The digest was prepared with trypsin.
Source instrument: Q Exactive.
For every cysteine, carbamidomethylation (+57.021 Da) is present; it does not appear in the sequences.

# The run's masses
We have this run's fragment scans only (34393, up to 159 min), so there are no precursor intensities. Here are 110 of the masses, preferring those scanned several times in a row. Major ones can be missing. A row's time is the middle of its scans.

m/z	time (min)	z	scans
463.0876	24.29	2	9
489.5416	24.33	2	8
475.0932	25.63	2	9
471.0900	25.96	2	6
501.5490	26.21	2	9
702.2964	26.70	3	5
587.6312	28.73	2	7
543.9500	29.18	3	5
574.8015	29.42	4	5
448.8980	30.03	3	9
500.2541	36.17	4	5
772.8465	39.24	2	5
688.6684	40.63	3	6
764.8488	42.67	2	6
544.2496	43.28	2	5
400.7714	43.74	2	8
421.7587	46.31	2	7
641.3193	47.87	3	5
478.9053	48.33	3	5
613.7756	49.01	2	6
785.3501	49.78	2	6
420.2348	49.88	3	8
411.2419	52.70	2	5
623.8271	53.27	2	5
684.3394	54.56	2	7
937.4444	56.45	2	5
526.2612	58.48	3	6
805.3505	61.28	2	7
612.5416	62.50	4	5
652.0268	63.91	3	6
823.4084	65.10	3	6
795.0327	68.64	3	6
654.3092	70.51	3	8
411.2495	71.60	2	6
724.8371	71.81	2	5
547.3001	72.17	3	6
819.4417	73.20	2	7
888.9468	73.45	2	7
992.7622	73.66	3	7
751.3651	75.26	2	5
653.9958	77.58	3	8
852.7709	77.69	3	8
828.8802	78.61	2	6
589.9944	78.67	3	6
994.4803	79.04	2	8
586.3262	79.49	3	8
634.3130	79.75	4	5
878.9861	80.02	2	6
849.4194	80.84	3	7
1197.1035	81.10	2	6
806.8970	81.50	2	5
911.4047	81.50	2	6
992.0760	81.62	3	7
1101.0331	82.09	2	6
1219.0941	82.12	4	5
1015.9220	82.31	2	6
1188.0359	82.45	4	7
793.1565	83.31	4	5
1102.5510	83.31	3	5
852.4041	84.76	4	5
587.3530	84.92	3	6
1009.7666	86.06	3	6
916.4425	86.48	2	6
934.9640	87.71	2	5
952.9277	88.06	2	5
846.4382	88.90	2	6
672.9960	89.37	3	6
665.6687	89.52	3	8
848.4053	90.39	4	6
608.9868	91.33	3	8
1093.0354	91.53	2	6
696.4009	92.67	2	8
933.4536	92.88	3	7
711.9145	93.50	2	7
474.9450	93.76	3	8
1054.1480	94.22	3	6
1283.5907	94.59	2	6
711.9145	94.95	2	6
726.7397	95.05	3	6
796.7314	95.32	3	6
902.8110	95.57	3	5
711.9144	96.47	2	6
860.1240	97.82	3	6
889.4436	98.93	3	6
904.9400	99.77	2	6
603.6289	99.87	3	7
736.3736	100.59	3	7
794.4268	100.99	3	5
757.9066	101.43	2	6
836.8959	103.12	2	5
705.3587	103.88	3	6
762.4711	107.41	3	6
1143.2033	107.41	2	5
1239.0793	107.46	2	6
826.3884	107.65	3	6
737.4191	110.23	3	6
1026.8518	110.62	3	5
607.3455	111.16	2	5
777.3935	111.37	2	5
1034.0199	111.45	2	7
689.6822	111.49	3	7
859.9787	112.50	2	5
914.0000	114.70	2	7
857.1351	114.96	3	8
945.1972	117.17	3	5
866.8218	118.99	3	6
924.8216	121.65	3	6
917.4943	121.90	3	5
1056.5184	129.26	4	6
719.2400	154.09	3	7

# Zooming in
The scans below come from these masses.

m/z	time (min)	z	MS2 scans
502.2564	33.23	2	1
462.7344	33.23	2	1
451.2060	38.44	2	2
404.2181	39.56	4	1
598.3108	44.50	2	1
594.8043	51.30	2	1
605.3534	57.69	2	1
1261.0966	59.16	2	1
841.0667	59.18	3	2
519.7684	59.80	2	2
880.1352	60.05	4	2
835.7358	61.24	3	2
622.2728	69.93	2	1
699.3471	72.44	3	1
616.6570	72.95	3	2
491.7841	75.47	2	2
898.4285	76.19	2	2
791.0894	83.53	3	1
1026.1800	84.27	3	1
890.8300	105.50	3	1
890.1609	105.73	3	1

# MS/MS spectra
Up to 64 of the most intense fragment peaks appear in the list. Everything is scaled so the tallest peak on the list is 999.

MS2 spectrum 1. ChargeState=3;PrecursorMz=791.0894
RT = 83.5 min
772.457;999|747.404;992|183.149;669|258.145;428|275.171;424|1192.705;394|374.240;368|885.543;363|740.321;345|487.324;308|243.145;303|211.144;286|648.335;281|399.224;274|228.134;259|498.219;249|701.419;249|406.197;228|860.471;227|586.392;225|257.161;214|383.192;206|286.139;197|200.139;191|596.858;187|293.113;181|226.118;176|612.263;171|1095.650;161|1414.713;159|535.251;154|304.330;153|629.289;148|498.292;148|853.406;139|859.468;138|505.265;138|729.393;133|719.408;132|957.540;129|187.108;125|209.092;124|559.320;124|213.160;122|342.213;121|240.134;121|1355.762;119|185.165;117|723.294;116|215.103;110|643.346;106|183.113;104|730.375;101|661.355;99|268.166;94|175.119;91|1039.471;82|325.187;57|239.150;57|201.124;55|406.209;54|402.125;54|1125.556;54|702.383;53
Plausible peptides:
1. NKYELVPIGDN[Deamidated]NQIADVLVQK (low)
2. NKYELVPIGDNN[Deamidated]QIADVLVQK (very low)
3. NKYELVPIGDNNQ[Deamidated]IADVLVQK (very low)
Matched peaks (top candidate):
275.171 → y2
374.240 → y3
487.324 → y4
586.392 → y5
701.419 → y6
772.457 → y7
885.543 → y8
1414.713 → y13
243.145 → b2
406.209 → b3
535.251 → b4
648.335 → b5
747.404 → b6
957.540 → b8
257.161 → y2-H2O
258.145 → y2-NH3
226.118 → b2-NH3
729.393 → b6-H2O
730.375 → b6-NH3
719.408 → a6
183.149 → internal PI-CO
185.165 → internal LV-CO
187.108 → internal DV-CO
200.139 → internal VQ-CO
211.144 → internal PI
213.160 → internal LV
215.103 → internal DV
228.134 → internal VQ
268.166 → internal PIG
286.139 → internal IGD
293.113 → internal YE
383.192 → internal PIGD
399.224 → internal IADV
402.125 → internal GDN[Deamidated]N
406.197 → internal YEL
498.219 → internal PIGDN[Deamidated]
505.265 → internal YELV
612.263 → internal PIGDN[Deamidated]N

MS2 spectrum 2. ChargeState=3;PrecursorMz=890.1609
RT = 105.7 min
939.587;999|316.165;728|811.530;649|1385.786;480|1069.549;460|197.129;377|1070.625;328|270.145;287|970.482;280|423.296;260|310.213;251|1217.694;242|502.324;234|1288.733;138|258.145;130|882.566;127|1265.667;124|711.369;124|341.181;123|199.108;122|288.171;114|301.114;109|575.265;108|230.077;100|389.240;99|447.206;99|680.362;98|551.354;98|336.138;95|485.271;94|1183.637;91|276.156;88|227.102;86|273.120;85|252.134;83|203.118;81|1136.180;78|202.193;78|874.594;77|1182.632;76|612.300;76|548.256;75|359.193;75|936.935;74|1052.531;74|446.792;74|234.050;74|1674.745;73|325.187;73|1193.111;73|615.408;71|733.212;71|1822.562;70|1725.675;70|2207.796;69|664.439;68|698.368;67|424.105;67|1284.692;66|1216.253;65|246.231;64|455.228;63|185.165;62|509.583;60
Plausible peptides:
1. LGSTPELTGNVITPAFMGAPVILIEK (high)
Matched peaks:
276.156 → y2
389.240 → y3
502.324 → y4
615.408 → y5
811.530 → y7
882.566 → y8
939.587 → y9
1070.625 → y10
1217.694 → y11
1288.733 → y12
1385.786 → y13
258.145 → b3
359.193 → b4
698.368 → b7
970.482 → b10
1069.549 → b11
1182.632 → b12
341.181 → b4-H2O
680.362 → b7-H2O
1052.531 → b11-NH3
1265.667 → b13-H2O
197.129 → internal PV
199.108 → internal TP
227.102 → internal PE
252.134 → internal TPA-H2O
270.145 → internal TPA
273.120 → internal TGN
310.213 → internal PVI
316.165 → internal PAF
325.187 → internal GAPV
336.138 → internal FMG
423.296 → internal PVIL
447.206 → internal PAFM
575.265 → internal PAFMGA
612.300 → internal PELTGN
1183.637 → b12 13C

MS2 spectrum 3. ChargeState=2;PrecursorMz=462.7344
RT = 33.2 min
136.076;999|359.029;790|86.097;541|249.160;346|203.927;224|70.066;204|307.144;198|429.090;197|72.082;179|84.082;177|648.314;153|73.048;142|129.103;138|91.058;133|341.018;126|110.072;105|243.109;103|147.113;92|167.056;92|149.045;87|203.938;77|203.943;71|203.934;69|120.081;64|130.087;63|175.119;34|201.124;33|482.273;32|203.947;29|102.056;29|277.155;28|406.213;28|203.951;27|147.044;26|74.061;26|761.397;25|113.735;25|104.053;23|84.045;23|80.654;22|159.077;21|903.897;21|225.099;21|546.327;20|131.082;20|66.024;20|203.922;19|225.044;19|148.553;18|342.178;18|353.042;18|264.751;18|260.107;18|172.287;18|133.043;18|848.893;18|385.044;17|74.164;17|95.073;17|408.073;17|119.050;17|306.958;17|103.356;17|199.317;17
Plausible peptides:
1. YLGNAVCK (medium)
Matched peaks:
147.113 → y1
307.144 → y2
406.213 → y3
648.314 → y6
761.397 → y7
277.155 → b2
129.103 → y1-H2O
130.087 → y1-NH3
249.160 → a2
243.109 → internal GNA
260.107 → internal VC
342.178 → internal GNAV
72.082 → imm. V
84.082 → imm. K-NH3
86.097 → imm. L/I
133.043 → imm. C(cam)
136.076 → imm. Y

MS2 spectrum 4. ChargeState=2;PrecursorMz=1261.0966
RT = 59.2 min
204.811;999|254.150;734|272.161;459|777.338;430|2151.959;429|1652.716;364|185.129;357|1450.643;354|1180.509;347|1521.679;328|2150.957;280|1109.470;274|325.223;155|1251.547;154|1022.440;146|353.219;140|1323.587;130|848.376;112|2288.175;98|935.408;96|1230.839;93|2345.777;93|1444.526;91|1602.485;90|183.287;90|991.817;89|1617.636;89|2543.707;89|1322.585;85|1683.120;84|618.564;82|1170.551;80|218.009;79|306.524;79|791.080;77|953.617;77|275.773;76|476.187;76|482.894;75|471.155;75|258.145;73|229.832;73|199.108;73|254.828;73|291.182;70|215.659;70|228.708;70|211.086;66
Plausible peptides:
1. LASVPTGGAVM[Oxidation]AGAAAASSSAGGGGGSEEK (fairly high)
Matched peaks:
777.338 → y9
848.376 → y10
935.408 → y11
1022.440 → y12
1109.470 → y13
1180.509 → y14
1251.547 → y15
1322.585 → y16
1450.643 → y18
1521.679 → y19
2150.957 → y26
185.129 → b2
272.161 → b3
258.145 → y2-H2O
254.150 → b3-H2O
353.219 → b4-H2O
199.108 → internal PT
1323.587 → y16 13C
2151.959 → y26 13C

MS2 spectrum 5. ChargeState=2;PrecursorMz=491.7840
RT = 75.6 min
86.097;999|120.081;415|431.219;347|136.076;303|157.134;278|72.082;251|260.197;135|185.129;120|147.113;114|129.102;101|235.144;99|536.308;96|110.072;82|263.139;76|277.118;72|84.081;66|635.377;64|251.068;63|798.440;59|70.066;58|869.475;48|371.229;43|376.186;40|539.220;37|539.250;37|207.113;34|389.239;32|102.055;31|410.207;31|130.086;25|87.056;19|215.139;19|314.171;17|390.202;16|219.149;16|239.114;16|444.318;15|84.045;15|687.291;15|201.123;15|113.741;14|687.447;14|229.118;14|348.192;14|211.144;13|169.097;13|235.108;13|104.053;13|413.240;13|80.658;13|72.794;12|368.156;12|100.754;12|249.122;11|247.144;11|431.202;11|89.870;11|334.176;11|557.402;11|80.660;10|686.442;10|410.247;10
Plausible peptides:
1. LAYVFELK (high)
Matched peaks:
147.113 → y1
260.197 → y2
389.239 → y3
536.308 → y4
635.377 → y5
798.440 → y6
869.475 → y7
185.129 → b2
348.192 → b3
129.102 → y1-H2O
130.086 → y1-NH3
371.229 → y3-H2O
157.134 → a2
207.113 → internal AY-CO
219.149 → internal VF-CO
235.108 → internal AY
235.144 → internal YV-CO
247.144 → internal VF
249.122 → internal FE-CO
263.139 → internal YV
277.118 → internal FE
334.176 → internal AYV
376.186 → internal VFE
390.202 → internal FEL
410.207 → internal YVF
539.250 → internal YVFE
72.082 → imm. V
84.045 → imm. E-H2O
84.081 → imm. K-NH3
86.097 → imm. L/I
102.055 → imm. E
120.081 → imm. F
136.076 → imm. Y

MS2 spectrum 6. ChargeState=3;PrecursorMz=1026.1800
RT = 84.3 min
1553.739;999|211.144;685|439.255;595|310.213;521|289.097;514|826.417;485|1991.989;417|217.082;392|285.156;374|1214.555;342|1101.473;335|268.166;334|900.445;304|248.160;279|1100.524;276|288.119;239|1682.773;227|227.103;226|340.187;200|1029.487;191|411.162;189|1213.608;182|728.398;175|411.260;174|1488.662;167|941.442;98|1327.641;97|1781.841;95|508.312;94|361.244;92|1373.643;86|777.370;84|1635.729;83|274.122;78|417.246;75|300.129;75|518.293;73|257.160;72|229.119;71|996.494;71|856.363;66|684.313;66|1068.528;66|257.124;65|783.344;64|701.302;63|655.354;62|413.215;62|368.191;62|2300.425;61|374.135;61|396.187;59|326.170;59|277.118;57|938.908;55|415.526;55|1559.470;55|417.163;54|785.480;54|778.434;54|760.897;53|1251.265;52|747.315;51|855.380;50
Plausible peptides:
1. ATICQQNGLVPIVEPEILCDGNHTLER (fairly high)
Matched peaks:
417.246 → y3
518.293 → y4
655.354 → y5
826.417 → y7
941.442 → y8
1101.473 → y9
1214.555 → y10
1327.641 → y11
1553.739 → y13
777.370 → y13(2+)
1682.773 → y14
1781.841 → y15
1991.989 → y17
996.494 → y17(2+)
268.166 → b3-H2O
684.313 → b6-H2O
855.380 → b8-H2O
856.363 → b8-NH3
285.156 → internal NGL
300.129 → internal QNG
310.213 → internal LVP
326.170 → internal VEP
340.187 → internal PEI
413.215 → internal QNGL
439.255 → internal PIVE

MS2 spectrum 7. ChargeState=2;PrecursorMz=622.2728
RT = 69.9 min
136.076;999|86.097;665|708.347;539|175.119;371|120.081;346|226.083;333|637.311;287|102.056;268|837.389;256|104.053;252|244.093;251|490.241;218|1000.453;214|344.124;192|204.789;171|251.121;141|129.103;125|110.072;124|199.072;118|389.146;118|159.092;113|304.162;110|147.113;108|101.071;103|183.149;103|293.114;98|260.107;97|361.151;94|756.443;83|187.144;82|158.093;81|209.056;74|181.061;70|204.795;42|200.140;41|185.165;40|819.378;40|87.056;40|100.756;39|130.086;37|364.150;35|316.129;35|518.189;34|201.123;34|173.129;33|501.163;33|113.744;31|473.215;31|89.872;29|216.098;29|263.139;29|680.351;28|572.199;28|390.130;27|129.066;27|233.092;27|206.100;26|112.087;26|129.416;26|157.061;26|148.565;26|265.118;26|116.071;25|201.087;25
Plausible peptides:
1. ENYEAFWER (high)
Matched peaks:
175.119 → y1
304.162 → y2
490.241 → y3
637.311 → y4
708.347 → y5
837.389 → y6
1000.453 → y7
244.093 → b2
158.093 → y1-NH3
473.215 → y3-NH3
819.378 → y6-H2O
226.083 → b2-H2O
389.146 → b3-H2O
390.130 → b3-NH3
518.189 → b4-H2O
102.056 → a1
216.098 → a2
201.087 → internal EA
265.118 → internal YE-CO
293.114 → internal YE
316.129 → internal WE
364.150 → internal YEA
87.056 → imm. N
112.087 → imm. R-NH3
120.081 → imm. F
136.076 → imm. Y
159.092 → imm. W

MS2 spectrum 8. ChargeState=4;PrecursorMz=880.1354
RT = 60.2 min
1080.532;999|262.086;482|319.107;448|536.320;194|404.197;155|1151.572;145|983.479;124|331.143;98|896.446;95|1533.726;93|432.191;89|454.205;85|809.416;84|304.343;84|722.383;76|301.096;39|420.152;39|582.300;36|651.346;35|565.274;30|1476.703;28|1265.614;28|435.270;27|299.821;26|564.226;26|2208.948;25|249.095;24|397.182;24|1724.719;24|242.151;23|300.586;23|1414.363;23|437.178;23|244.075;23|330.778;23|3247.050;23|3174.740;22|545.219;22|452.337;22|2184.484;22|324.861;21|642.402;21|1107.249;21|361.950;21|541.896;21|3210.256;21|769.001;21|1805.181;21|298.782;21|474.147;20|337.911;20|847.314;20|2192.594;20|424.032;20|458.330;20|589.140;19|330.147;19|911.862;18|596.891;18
Plausible peptides:
1. TCGLCGTYNHNSNDDFKGPNNAPSSSADTFLR (fairly high)
Matched peaks:
435.270 → y3
536.320 → y4
651.346 → y5
722.383 → y6
809.416 → y7
896.446 → y8
983.479 → y9
1080.532 → y10
1151.572 → y11
1265.614 → y12
1476.703 → y14
1533.726 → y15
262.086 → b2
319.107 → b3
432.191 → b4
244.075 → b2-H2O
301.096 → b3-H2O
404.197 → a4
331.143 → internal CGL
397.182 → internal PNNA
545.219 → internal PSSSAD

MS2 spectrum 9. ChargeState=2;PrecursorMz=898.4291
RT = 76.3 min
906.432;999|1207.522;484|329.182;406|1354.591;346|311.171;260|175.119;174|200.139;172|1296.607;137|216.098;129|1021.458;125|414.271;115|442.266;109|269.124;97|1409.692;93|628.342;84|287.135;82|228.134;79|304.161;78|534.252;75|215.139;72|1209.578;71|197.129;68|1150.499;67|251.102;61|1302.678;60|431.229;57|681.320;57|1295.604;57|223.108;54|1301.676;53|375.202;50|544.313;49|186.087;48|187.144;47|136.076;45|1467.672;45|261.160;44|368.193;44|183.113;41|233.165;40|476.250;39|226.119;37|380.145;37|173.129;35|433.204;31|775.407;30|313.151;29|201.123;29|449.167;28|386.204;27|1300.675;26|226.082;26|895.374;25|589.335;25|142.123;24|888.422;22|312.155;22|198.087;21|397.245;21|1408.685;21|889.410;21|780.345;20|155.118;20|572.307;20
Plausible peptides:
1. LTNLFGEDPQFTEER (high)
Matched peaks:
175.119 → y1
304.161 → y2
433.204 → y3
534.252 → y4
681.320 → y5
906.432 → y7
1021.458 → y8
1150.499 → y9
1207.522 → y10
1354.591 → y11
1467.672 → y12
215.139 → b2
329.182 → b3
442.266 → b4
589.335 → b5
287.135 → y2-NH3
888.422 → y7-H2O
197.129 → b2-H2O
311.171 → b3-H2O
312.155 → b3-NH3
572.307 → b5-NH3
628.342 → b6-H2O
187.144 → a2
414.271 → a4
198.087 → internal TN-H2O
200.139 → internal NL-CO
216.098 → internal TN
226.119 → internal PQ
228.134 → internal NL
233.165 → internal LF-CO
261.160 → internal LF
375.202 → internal NLF
449.167 → internal FGED
476.250 → internal TNLF

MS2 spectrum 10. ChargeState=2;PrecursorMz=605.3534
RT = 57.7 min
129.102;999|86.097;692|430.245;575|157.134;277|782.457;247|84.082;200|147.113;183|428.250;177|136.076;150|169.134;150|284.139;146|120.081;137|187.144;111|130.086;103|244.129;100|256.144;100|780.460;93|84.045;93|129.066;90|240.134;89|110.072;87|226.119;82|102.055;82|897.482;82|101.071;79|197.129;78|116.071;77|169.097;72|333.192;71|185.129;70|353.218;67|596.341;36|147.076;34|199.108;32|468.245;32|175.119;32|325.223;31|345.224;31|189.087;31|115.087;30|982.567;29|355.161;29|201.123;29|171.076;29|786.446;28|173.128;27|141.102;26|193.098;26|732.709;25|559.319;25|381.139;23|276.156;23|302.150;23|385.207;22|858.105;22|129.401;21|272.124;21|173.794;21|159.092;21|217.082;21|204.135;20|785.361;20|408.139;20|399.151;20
Plausible peptides:
1. ALKDPAAIPWK (high)
Matched peaks:
147.113 → y1
333.192 → y2
430.245 → y3
782.457 → y7
897.482 → y8
185.129 → b2
428.250 → b4
596.341 → b6
780.460 → b8
129.102 → y1-H2O
130.086 → y1-NH3
157.134 → a2
141.102 → internal PA-CO
169.097 → internal PA
240.134 → internal PAA
244.129 → internal KD
256.144 → internal PW-CO
284.139 → internal PW
353.218 → internal PAAI
355.161 → internal DPAA
84.082 → imm. K-NH3
86.097 → imm. L/I
159.092 → imm. W

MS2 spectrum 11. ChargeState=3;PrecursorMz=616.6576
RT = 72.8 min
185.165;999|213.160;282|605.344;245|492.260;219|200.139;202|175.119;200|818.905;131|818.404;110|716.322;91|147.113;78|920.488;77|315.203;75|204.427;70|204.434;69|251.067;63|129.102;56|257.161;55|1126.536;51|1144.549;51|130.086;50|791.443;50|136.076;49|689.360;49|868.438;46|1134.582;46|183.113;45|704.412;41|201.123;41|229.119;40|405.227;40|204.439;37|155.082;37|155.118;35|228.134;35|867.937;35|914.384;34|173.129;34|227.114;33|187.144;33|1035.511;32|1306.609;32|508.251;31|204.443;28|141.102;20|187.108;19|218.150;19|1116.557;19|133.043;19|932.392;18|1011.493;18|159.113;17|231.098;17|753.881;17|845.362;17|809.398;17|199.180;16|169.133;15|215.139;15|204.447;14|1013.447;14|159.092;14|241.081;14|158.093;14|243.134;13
Plausible peptides:
1. LVEESRVDESVLSMVR (high)
Matched peaks:
175.119 → y1
405.227 → y3
492.260 → y4
605.344 → y5
704.412 → y6
791.443 → y7
920.488 → y8
1035.511 → y9
1134.582 → y10
689.360 → y12(2+)
753.881 → y13(2+)
818.404 → y14(2+)
867.937 → y15(2+)
213.160 → b2
1144.549 → b10
158.093 → y1-NH3
257.161 → y2-NH3
809.398 → y14-H2O(2+)
1126.536 → b10-H2O
185.165 → a2
1116.557 → a10
159.113 → internal SV-CO
173.129 → internal LS-CO
183.113 → internal LS-H2O
187.108 → internal SV
201.123 → internal LS
229.119 → internal VE
818.905 → y14(2+) 13C
868.438 → y15(2+) 13C

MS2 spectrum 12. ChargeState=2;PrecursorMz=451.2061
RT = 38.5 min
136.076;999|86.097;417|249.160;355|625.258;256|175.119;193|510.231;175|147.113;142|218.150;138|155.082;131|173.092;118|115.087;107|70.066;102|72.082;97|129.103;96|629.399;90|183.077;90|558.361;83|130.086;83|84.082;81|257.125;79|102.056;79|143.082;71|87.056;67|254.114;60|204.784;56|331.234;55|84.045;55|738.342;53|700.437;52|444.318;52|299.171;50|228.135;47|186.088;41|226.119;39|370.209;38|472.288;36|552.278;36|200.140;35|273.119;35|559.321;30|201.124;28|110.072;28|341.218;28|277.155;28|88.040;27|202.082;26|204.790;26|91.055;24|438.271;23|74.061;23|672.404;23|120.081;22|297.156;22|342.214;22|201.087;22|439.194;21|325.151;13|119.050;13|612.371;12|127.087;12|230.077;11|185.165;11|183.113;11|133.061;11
Plausible peptides:
1. YLDGYDR (fairly high)
Matched peaks:
175.119 → y1
510.231 → y4
625.258 → y5
738.342 → y6
277.155 → b2
273.119 → y2-NH3
249.160 → a2
86.097 → imm. L/I
88.040 → imm. D
136.076 → imm. Y

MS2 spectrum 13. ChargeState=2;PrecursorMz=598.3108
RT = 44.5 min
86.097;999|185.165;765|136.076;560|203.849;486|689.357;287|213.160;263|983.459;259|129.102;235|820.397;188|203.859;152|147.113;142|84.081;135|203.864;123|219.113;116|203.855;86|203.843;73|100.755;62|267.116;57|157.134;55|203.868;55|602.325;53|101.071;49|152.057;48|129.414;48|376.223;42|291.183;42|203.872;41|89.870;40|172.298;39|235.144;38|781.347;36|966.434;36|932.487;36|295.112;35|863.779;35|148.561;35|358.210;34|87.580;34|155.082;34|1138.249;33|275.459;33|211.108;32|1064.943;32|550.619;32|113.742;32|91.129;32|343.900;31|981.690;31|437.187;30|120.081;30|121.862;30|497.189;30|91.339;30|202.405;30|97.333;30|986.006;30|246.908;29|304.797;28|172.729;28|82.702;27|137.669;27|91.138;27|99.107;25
Plausible peptides:
1. VLYMSNNQVK (high)
Matched peaks:
147.113 → y1
602.325 → y5
689.357 → y6
820.397 → y7
983.459 → y8
213.160 → b2
376.223 → b3
129.102 → y1-H2O
966.434 → y8-NH3
358.210 → b3-H2O
185.165 → a2
267.116 → internal YM-CO
295.112 → internal YM
84.081 → imm. K-NH3
86.097 → imm. L/I
101.071 → imm. Q
136.076 → imm. Y

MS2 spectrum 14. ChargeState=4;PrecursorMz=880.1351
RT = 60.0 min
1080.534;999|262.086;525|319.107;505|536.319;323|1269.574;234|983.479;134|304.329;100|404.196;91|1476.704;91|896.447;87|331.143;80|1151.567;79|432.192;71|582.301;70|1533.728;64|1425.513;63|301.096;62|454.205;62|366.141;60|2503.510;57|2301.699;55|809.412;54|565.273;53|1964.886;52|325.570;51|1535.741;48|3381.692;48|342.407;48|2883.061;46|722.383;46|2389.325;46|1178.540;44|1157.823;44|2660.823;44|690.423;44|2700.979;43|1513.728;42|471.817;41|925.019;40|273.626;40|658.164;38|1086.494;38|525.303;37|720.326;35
The same precursor as scan 8 and at about the same time. The peaks in common include that scan's y6, y7, y8, y9, y10, y11, y14 and y15.
Plausible peptides:
1. TCGLCGTYNHNSNDDFKGPNNAPSSSADTFLR (fairly high)
Matched peaks:
536.319 → y4
722.383 → y6
809.412 → y7
896.447 → y8
983.479 → y9
1080.534 → y10
1151.567 → y11
1476.704 → y14
1533.728 → y15
262.086 → b2
319.107 → b3
432.192 → b4
301.096 → b3-H2O
404.196 → a4
331.143 → internal CGL

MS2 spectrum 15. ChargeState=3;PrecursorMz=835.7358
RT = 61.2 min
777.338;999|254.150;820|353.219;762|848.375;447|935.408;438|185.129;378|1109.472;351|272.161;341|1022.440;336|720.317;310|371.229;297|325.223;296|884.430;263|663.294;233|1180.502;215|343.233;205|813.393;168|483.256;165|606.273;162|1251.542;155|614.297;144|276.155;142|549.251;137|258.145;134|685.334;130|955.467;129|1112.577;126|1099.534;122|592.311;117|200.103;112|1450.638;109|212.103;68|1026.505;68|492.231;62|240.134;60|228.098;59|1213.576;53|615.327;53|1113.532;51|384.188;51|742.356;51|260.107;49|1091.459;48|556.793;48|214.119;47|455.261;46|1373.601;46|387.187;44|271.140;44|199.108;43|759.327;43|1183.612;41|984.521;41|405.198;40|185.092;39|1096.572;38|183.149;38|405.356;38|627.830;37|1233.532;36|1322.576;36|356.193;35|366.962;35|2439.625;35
Against scan 4, the neutral mass is about 15.99 Da lighter. The peaks in common include scan 4's y10, y11, y12, y13, y14, y15, y16 and y18.
Plausible peptides:
1. LASVPTGGAVMAGAAAASSSAGGGGGSEEK (high)
Matched peaks:
276.155 → y2
405.198 → y3
492.231 → y4
549.251 → y5
606.273 → y6
663.294 → y7
720.317 → y8
777.338 → y9
848.375 → y10
935.408 → y11
1022.440 → y12
1109.472 → y13
1180.502 → y14
1251.542 → y15
1322.576 → y16
1450.638 → y18
185.129 → b2
272.161 → b3
371.229 → b4
984.521 → b11
1112.577 → b13
1183.612 → b14
258.145 → y2-H2O
387.187 → y3-H2O
759.327 → y9-H2O
1091.459 → y13-H2O
1233.532 → y15-H2O
254.150 → b3-H2O
353.219 → b4-H2O
343.233 → a4
199.108 → internal PT
200.103 → internal AGA
214.119 → internal AAA
260.107 → internal MAG
271.140 → internal AGAA
384.188 → internal PTGGA
483.256 → internal PTGGAV

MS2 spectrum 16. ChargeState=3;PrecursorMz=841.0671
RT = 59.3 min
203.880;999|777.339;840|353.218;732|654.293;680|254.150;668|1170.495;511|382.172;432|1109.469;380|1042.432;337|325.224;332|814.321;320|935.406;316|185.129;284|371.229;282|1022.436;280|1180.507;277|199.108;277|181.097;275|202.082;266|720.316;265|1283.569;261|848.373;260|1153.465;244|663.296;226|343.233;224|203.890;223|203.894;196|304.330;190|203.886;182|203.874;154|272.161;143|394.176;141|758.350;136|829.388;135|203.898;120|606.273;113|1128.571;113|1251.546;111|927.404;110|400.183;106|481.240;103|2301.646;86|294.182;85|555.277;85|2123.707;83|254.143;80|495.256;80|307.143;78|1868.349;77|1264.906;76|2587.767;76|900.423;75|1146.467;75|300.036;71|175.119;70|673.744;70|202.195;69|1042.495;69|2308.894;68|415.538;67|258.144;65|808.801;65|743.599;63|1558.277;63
The same neutral mass as scan 4, in a different charge state and at about the same time. Shared peaks include that scan's b3, y9, y10, y11, y12, y13, y14 and y15.
Plausible peptides:
1. LASVPTGGAVM[Oxidation]AGAAAASSSAGGGGGSEEK (fairly high)
Matched peaks:
606.273 → y6
663.296 → y7
720.316 → y8
777.339 → y9
848.373 → y10
935.406 → y11
1022.436 → y12
1109.469 → y13
1180.507 → y14
1251.546 → y15
185.129 → b2
272.161 → b3
371.229 → b4
1128.571 → b13
258.144 → y2-H2O
254.150 → b3-H2O
353.218 → b4-H2O
343.233 → a4
202.082 → internal GGS

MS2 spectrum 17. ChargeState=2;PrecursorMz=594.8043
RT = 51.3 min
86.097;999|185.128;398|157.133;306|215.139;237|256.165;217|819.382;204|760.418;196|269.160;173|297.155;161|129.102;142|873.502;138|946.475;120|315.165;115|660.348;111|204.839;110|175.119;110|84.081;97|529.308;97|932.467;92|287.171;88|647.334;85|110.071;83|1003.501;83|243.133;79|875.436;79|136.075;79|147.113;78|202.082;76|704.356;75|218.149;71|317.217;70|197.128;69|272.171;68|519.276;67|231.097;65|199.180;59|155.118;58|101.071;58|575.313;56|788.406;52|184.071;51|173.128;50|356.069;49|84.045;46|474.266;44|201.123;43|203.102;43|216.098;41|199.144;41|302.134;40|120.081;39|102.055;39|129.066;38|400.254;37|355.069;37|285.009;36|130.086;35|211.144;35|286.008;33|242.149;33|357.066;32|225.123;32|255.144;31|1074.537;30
Plausible peptides:
1. EIASQMSGLPR (high)
Matched peaks:
175.119 → y1
272.171 → y2
529.308 → y5
660.348 → y6
788.406 → y7
875.436 → y8
946.475 → y9
243.133 → b2
255.144 → y2-NH3
225.123 → b2-H2O
102.055 → a1
215.139 → a2
84.045 → imm. E-H2O
86.097 → imm. L/I
101.071 → imm. Q
Likely also present: LAAIDETGIER/2 at m/z 594.32, with b2 185.128, b3 256.165, y4 474.266, y5 575.313, y6 704.356, y7 819.382, y8 932.467, y9 1003.501, y10 1074.537

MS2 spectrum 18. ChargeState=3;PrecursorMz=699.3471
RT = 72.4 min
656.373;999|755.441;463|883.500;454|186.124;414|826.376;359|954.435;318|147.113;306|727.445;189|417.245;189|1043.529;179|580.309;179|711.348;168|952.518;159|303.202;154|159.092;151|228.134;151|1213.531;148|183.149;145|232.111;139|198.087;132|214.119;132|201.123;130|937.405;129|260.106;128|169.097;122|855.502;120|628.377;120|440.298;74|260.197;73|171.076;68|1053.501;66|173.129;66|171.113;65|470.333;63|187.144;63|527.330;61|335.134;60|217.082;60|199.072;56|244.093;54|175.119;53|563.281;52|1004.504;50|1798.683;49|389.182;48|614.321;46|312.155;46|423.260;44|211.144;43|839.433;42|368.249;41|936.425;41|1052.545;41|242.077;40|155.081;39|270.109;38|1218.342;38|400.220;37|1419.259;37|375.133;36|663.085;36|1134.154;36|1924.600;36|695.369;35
Plausible peptides:
1. RLGLSEVQCVQDMYNGVK (high)
Matched peaks:
147.113 → y1
303.202 → y3
417.245 → y4
580.309 → y5
711.348 → y6
826.376 → y7
954.435 → y8
1053.501 → y9
1213.531 → y10
440.298 → b4
527.330 → b5
656.373 → b6
755.441 → b7
883.500 → b8
1043.529 → b9
400.220 → y4-NH3
563.281 → y5-NH3
936.425 → y8-H2O
937.405 → y8-NH3
628.377 → a6
727.445 → a7
855.502 → a8
171.113 → internal LG
173.129 → internal LS-CO
199.072 → internal SE-H2O
201.123 → internal LS
217.082 → internal SE
228.134 → internal VQ
232.111 → internal CV-CO
244.093 → internal QD
260.106 → internal CV
335.134 → internal YNG
375.133 → internal QDM

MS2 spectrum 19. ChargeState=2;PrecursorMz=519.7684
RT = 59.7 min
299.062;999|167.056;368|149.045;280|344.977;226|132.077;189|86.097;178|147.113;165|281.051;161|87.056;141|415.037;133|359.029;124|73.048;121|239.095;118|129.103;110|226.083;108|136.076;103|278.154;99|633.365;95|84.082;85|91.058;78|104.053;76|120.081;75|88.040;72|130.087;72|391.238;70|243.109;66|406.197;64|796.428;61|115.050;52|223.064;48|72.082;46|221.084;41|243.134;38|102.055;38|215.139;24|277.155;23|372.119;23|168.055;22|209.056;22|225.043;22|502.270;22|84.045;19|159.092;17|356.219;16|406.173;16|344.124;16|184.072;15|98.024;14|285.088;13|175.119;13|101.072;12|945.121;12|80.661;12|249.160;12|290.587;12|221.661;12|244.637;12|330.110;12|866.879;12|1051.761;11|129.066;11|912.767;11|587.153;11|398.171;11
Plausible peptides:
1. NQYLEIMK (high)
Matched peaks:
147.113 → y1
278.154 → y2
391.238 → y3
633.365 → y5
796.428 → y6
243.109 → b2
406.173 → b3
129.103 → y1-H2O
130.087 → y1-NH3
502.270 → y4-H2O
226.083 → b2-NH3
87.056 → a1
356.219 → internal LEI
406.197 → internal YLE
84.045 → imm. E-H2O
84.082 → imm. K-NH3
86.097 → imm. L/I
101.072 → imm. Q
102.055 → imm. E
104.053 → imm. M
136.076 → imm. Y

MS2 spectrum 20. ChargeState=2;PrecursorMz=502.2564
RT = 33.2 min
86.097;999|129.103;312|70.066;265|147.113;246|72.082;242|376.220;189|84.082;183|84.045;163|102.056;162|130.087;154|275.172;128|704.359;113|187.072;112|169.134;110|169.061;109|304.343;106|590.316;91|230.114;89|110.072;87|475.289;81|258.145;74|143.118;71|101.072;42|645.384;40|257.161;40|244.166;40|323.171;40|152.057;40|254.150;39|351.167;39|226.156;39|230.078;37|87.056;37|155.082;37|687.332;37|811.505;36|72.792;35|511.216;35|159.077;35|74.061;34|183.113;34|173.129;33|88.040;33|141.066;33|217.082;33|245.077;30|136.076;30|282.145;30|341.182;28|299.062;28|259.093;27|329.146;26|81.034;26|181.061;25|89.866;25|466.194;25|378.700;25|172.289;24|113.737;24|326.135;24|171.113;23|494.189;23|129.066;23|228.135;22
Plausible peptides:
1. EGLNDVTQK (high)
Matched peaks:
147.113 → y1
275.172 → y2
376.220 → y3
475.289 → y4
590.316 → y5
704.359 → y6
187.072 → b2
129.103 → y1-H2O
130.087 → y1-NH3
257.161 → y2-H2O
258.145 → y2-NH3
687.332 → y6-NH3
169.061 → b2-H2O
282.145 → b3-H2O
511.216 → b5-H2O
102.056 → a1
159.077 → a2
143.118 → internal GL-CO
171.113 → internal GL
228.135 → internal LN
230.078 → internal ND
230.114 → internal TQ
329.146 → internal NDV
72.082 → imm. V
74.061 → imm. T
84.045 → imm. E-H2O
84.082 → imm. K-NH3
86.097 → imm. L/I
87.056 → imm. N
88.040 → imm. D
101.072 → imm. Q

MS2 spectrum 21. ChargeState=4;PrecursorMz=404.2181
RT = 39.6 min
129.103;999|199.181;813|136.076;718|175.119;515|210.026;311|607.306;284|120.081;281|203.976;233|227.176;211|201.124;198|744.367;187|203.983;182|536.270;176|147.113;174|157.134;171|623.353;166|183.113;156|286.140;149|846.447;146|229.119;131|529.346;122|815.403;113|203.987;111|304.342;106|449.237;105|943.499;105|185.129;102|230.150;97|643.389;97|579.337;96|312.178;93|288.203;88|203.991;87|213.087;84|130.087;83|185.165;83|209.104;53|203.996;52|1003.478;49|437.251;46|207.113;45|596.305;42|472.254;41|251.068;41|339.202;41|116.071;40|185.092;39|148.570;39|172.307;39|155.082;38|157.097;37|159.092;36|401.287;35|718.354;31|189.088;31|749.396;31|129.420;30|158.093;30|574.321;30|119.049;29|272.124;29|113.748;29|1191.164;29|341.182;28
Plausible peptides:
1. LLLDGVSTAHASHHR (high)
Matched peaks:
175.119 → y1
312.178 → y2
449.237 → y3
536.270 → y4
607.306 → y5
744.367 → y6
815.403 → y7
1003.478 → y9
227.176 → b2
158.093 → y1-NH3
199.181 → a2
272.124 → internal DGV
286.140 → internal LDG

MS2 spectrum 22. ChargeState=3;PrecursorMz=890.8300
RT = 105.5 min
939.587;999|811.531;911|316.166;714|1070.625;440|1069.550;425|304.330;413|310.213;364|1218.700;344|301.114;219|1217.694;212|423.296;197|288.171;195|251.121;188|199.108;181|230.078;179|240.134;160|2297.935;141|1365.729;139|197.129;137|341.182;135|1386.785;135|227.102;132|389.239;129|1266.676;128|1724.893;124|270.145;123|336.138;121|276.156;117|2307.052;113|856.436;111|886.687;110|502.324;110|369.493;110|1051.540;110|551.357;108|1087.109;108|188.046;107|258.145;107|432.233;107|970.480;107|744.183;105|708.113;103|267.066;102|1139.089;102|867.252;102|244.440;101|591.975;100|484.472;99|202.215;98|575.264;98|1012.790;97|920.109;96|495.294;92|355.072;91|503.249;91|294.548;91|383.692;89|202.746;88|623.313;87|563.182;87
Plausible peptides:
1. LGSTPELTGNVITPAFMGAPVILIEK picked at isotope +2 (fairly high)
Matched peaks:
276.156 → y2
389.239 → y3
502.324 → y4
811.531 → y7
939.587 → y9
1070.625 → y10
1217.694 → y11
258.145 → b3
856.436 → b9
970.480 → b10
1069.550 → b11
240.134 → b3-H2O
341.182 → b4-H2O
1051.540 → b11-H2O
270.145 → internal TPA
310.213 → internal PVI
316.166 → internal PAF
336.138 → internal FMG
423.296 → internal PVIL
575.264 → internal PAFMGA
1218.700 → y11 13C

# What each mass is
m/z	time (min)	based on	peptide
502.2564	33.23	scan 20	EGLNDVTQK
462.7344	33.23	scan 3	YLGNAVCK (uncertain)
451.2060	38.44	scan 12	YLDGYDR
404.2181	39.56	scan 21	LLLDGVSTAHASHHR
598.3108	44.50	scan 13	VLYMSNNQVK
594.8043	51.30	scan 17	EIASQMSGLPR
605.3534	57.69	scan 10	ALKDPAAIPWK
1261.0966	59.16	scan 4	LASVPTGGAVM[Oxidation]AGAAAASSSAGGGGGSEEK
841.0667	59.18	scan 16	LASVPTGGAVM[Oxidation]AGAAAASSSAGGGGGSEEK
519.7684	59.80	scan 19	NQYLEIMK
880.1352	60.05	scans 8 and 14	TCGLCGTYNHNSNDDFKGPNNAPSSSADTFLR
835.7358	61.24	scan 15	LASVPTGGAVMAGAAAASSSAGGGGGSEEK
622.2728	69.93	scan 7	ENYEAFWER
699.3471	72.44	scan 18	RLGLSEVQCVQDMYNGVK
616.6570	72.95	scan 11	LVEESRVDESVLSMVR
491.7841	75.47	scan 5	LAYVFELK
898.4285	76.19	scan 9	LTNLFGEDPQFTEER
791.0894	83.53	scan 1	NKYELVPIGDN[Deamidated]NQIADVLVQK (uncertain)
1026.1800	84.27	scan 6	ATICQQNGLVPIVEPEILCDGNHTLER
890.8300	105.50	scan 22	LGSTPELTGNVITPAFMGAPVILIEK picked at isotope +2
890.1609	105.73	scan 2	LGSTPELTGNVITPAFMGAPVILIEK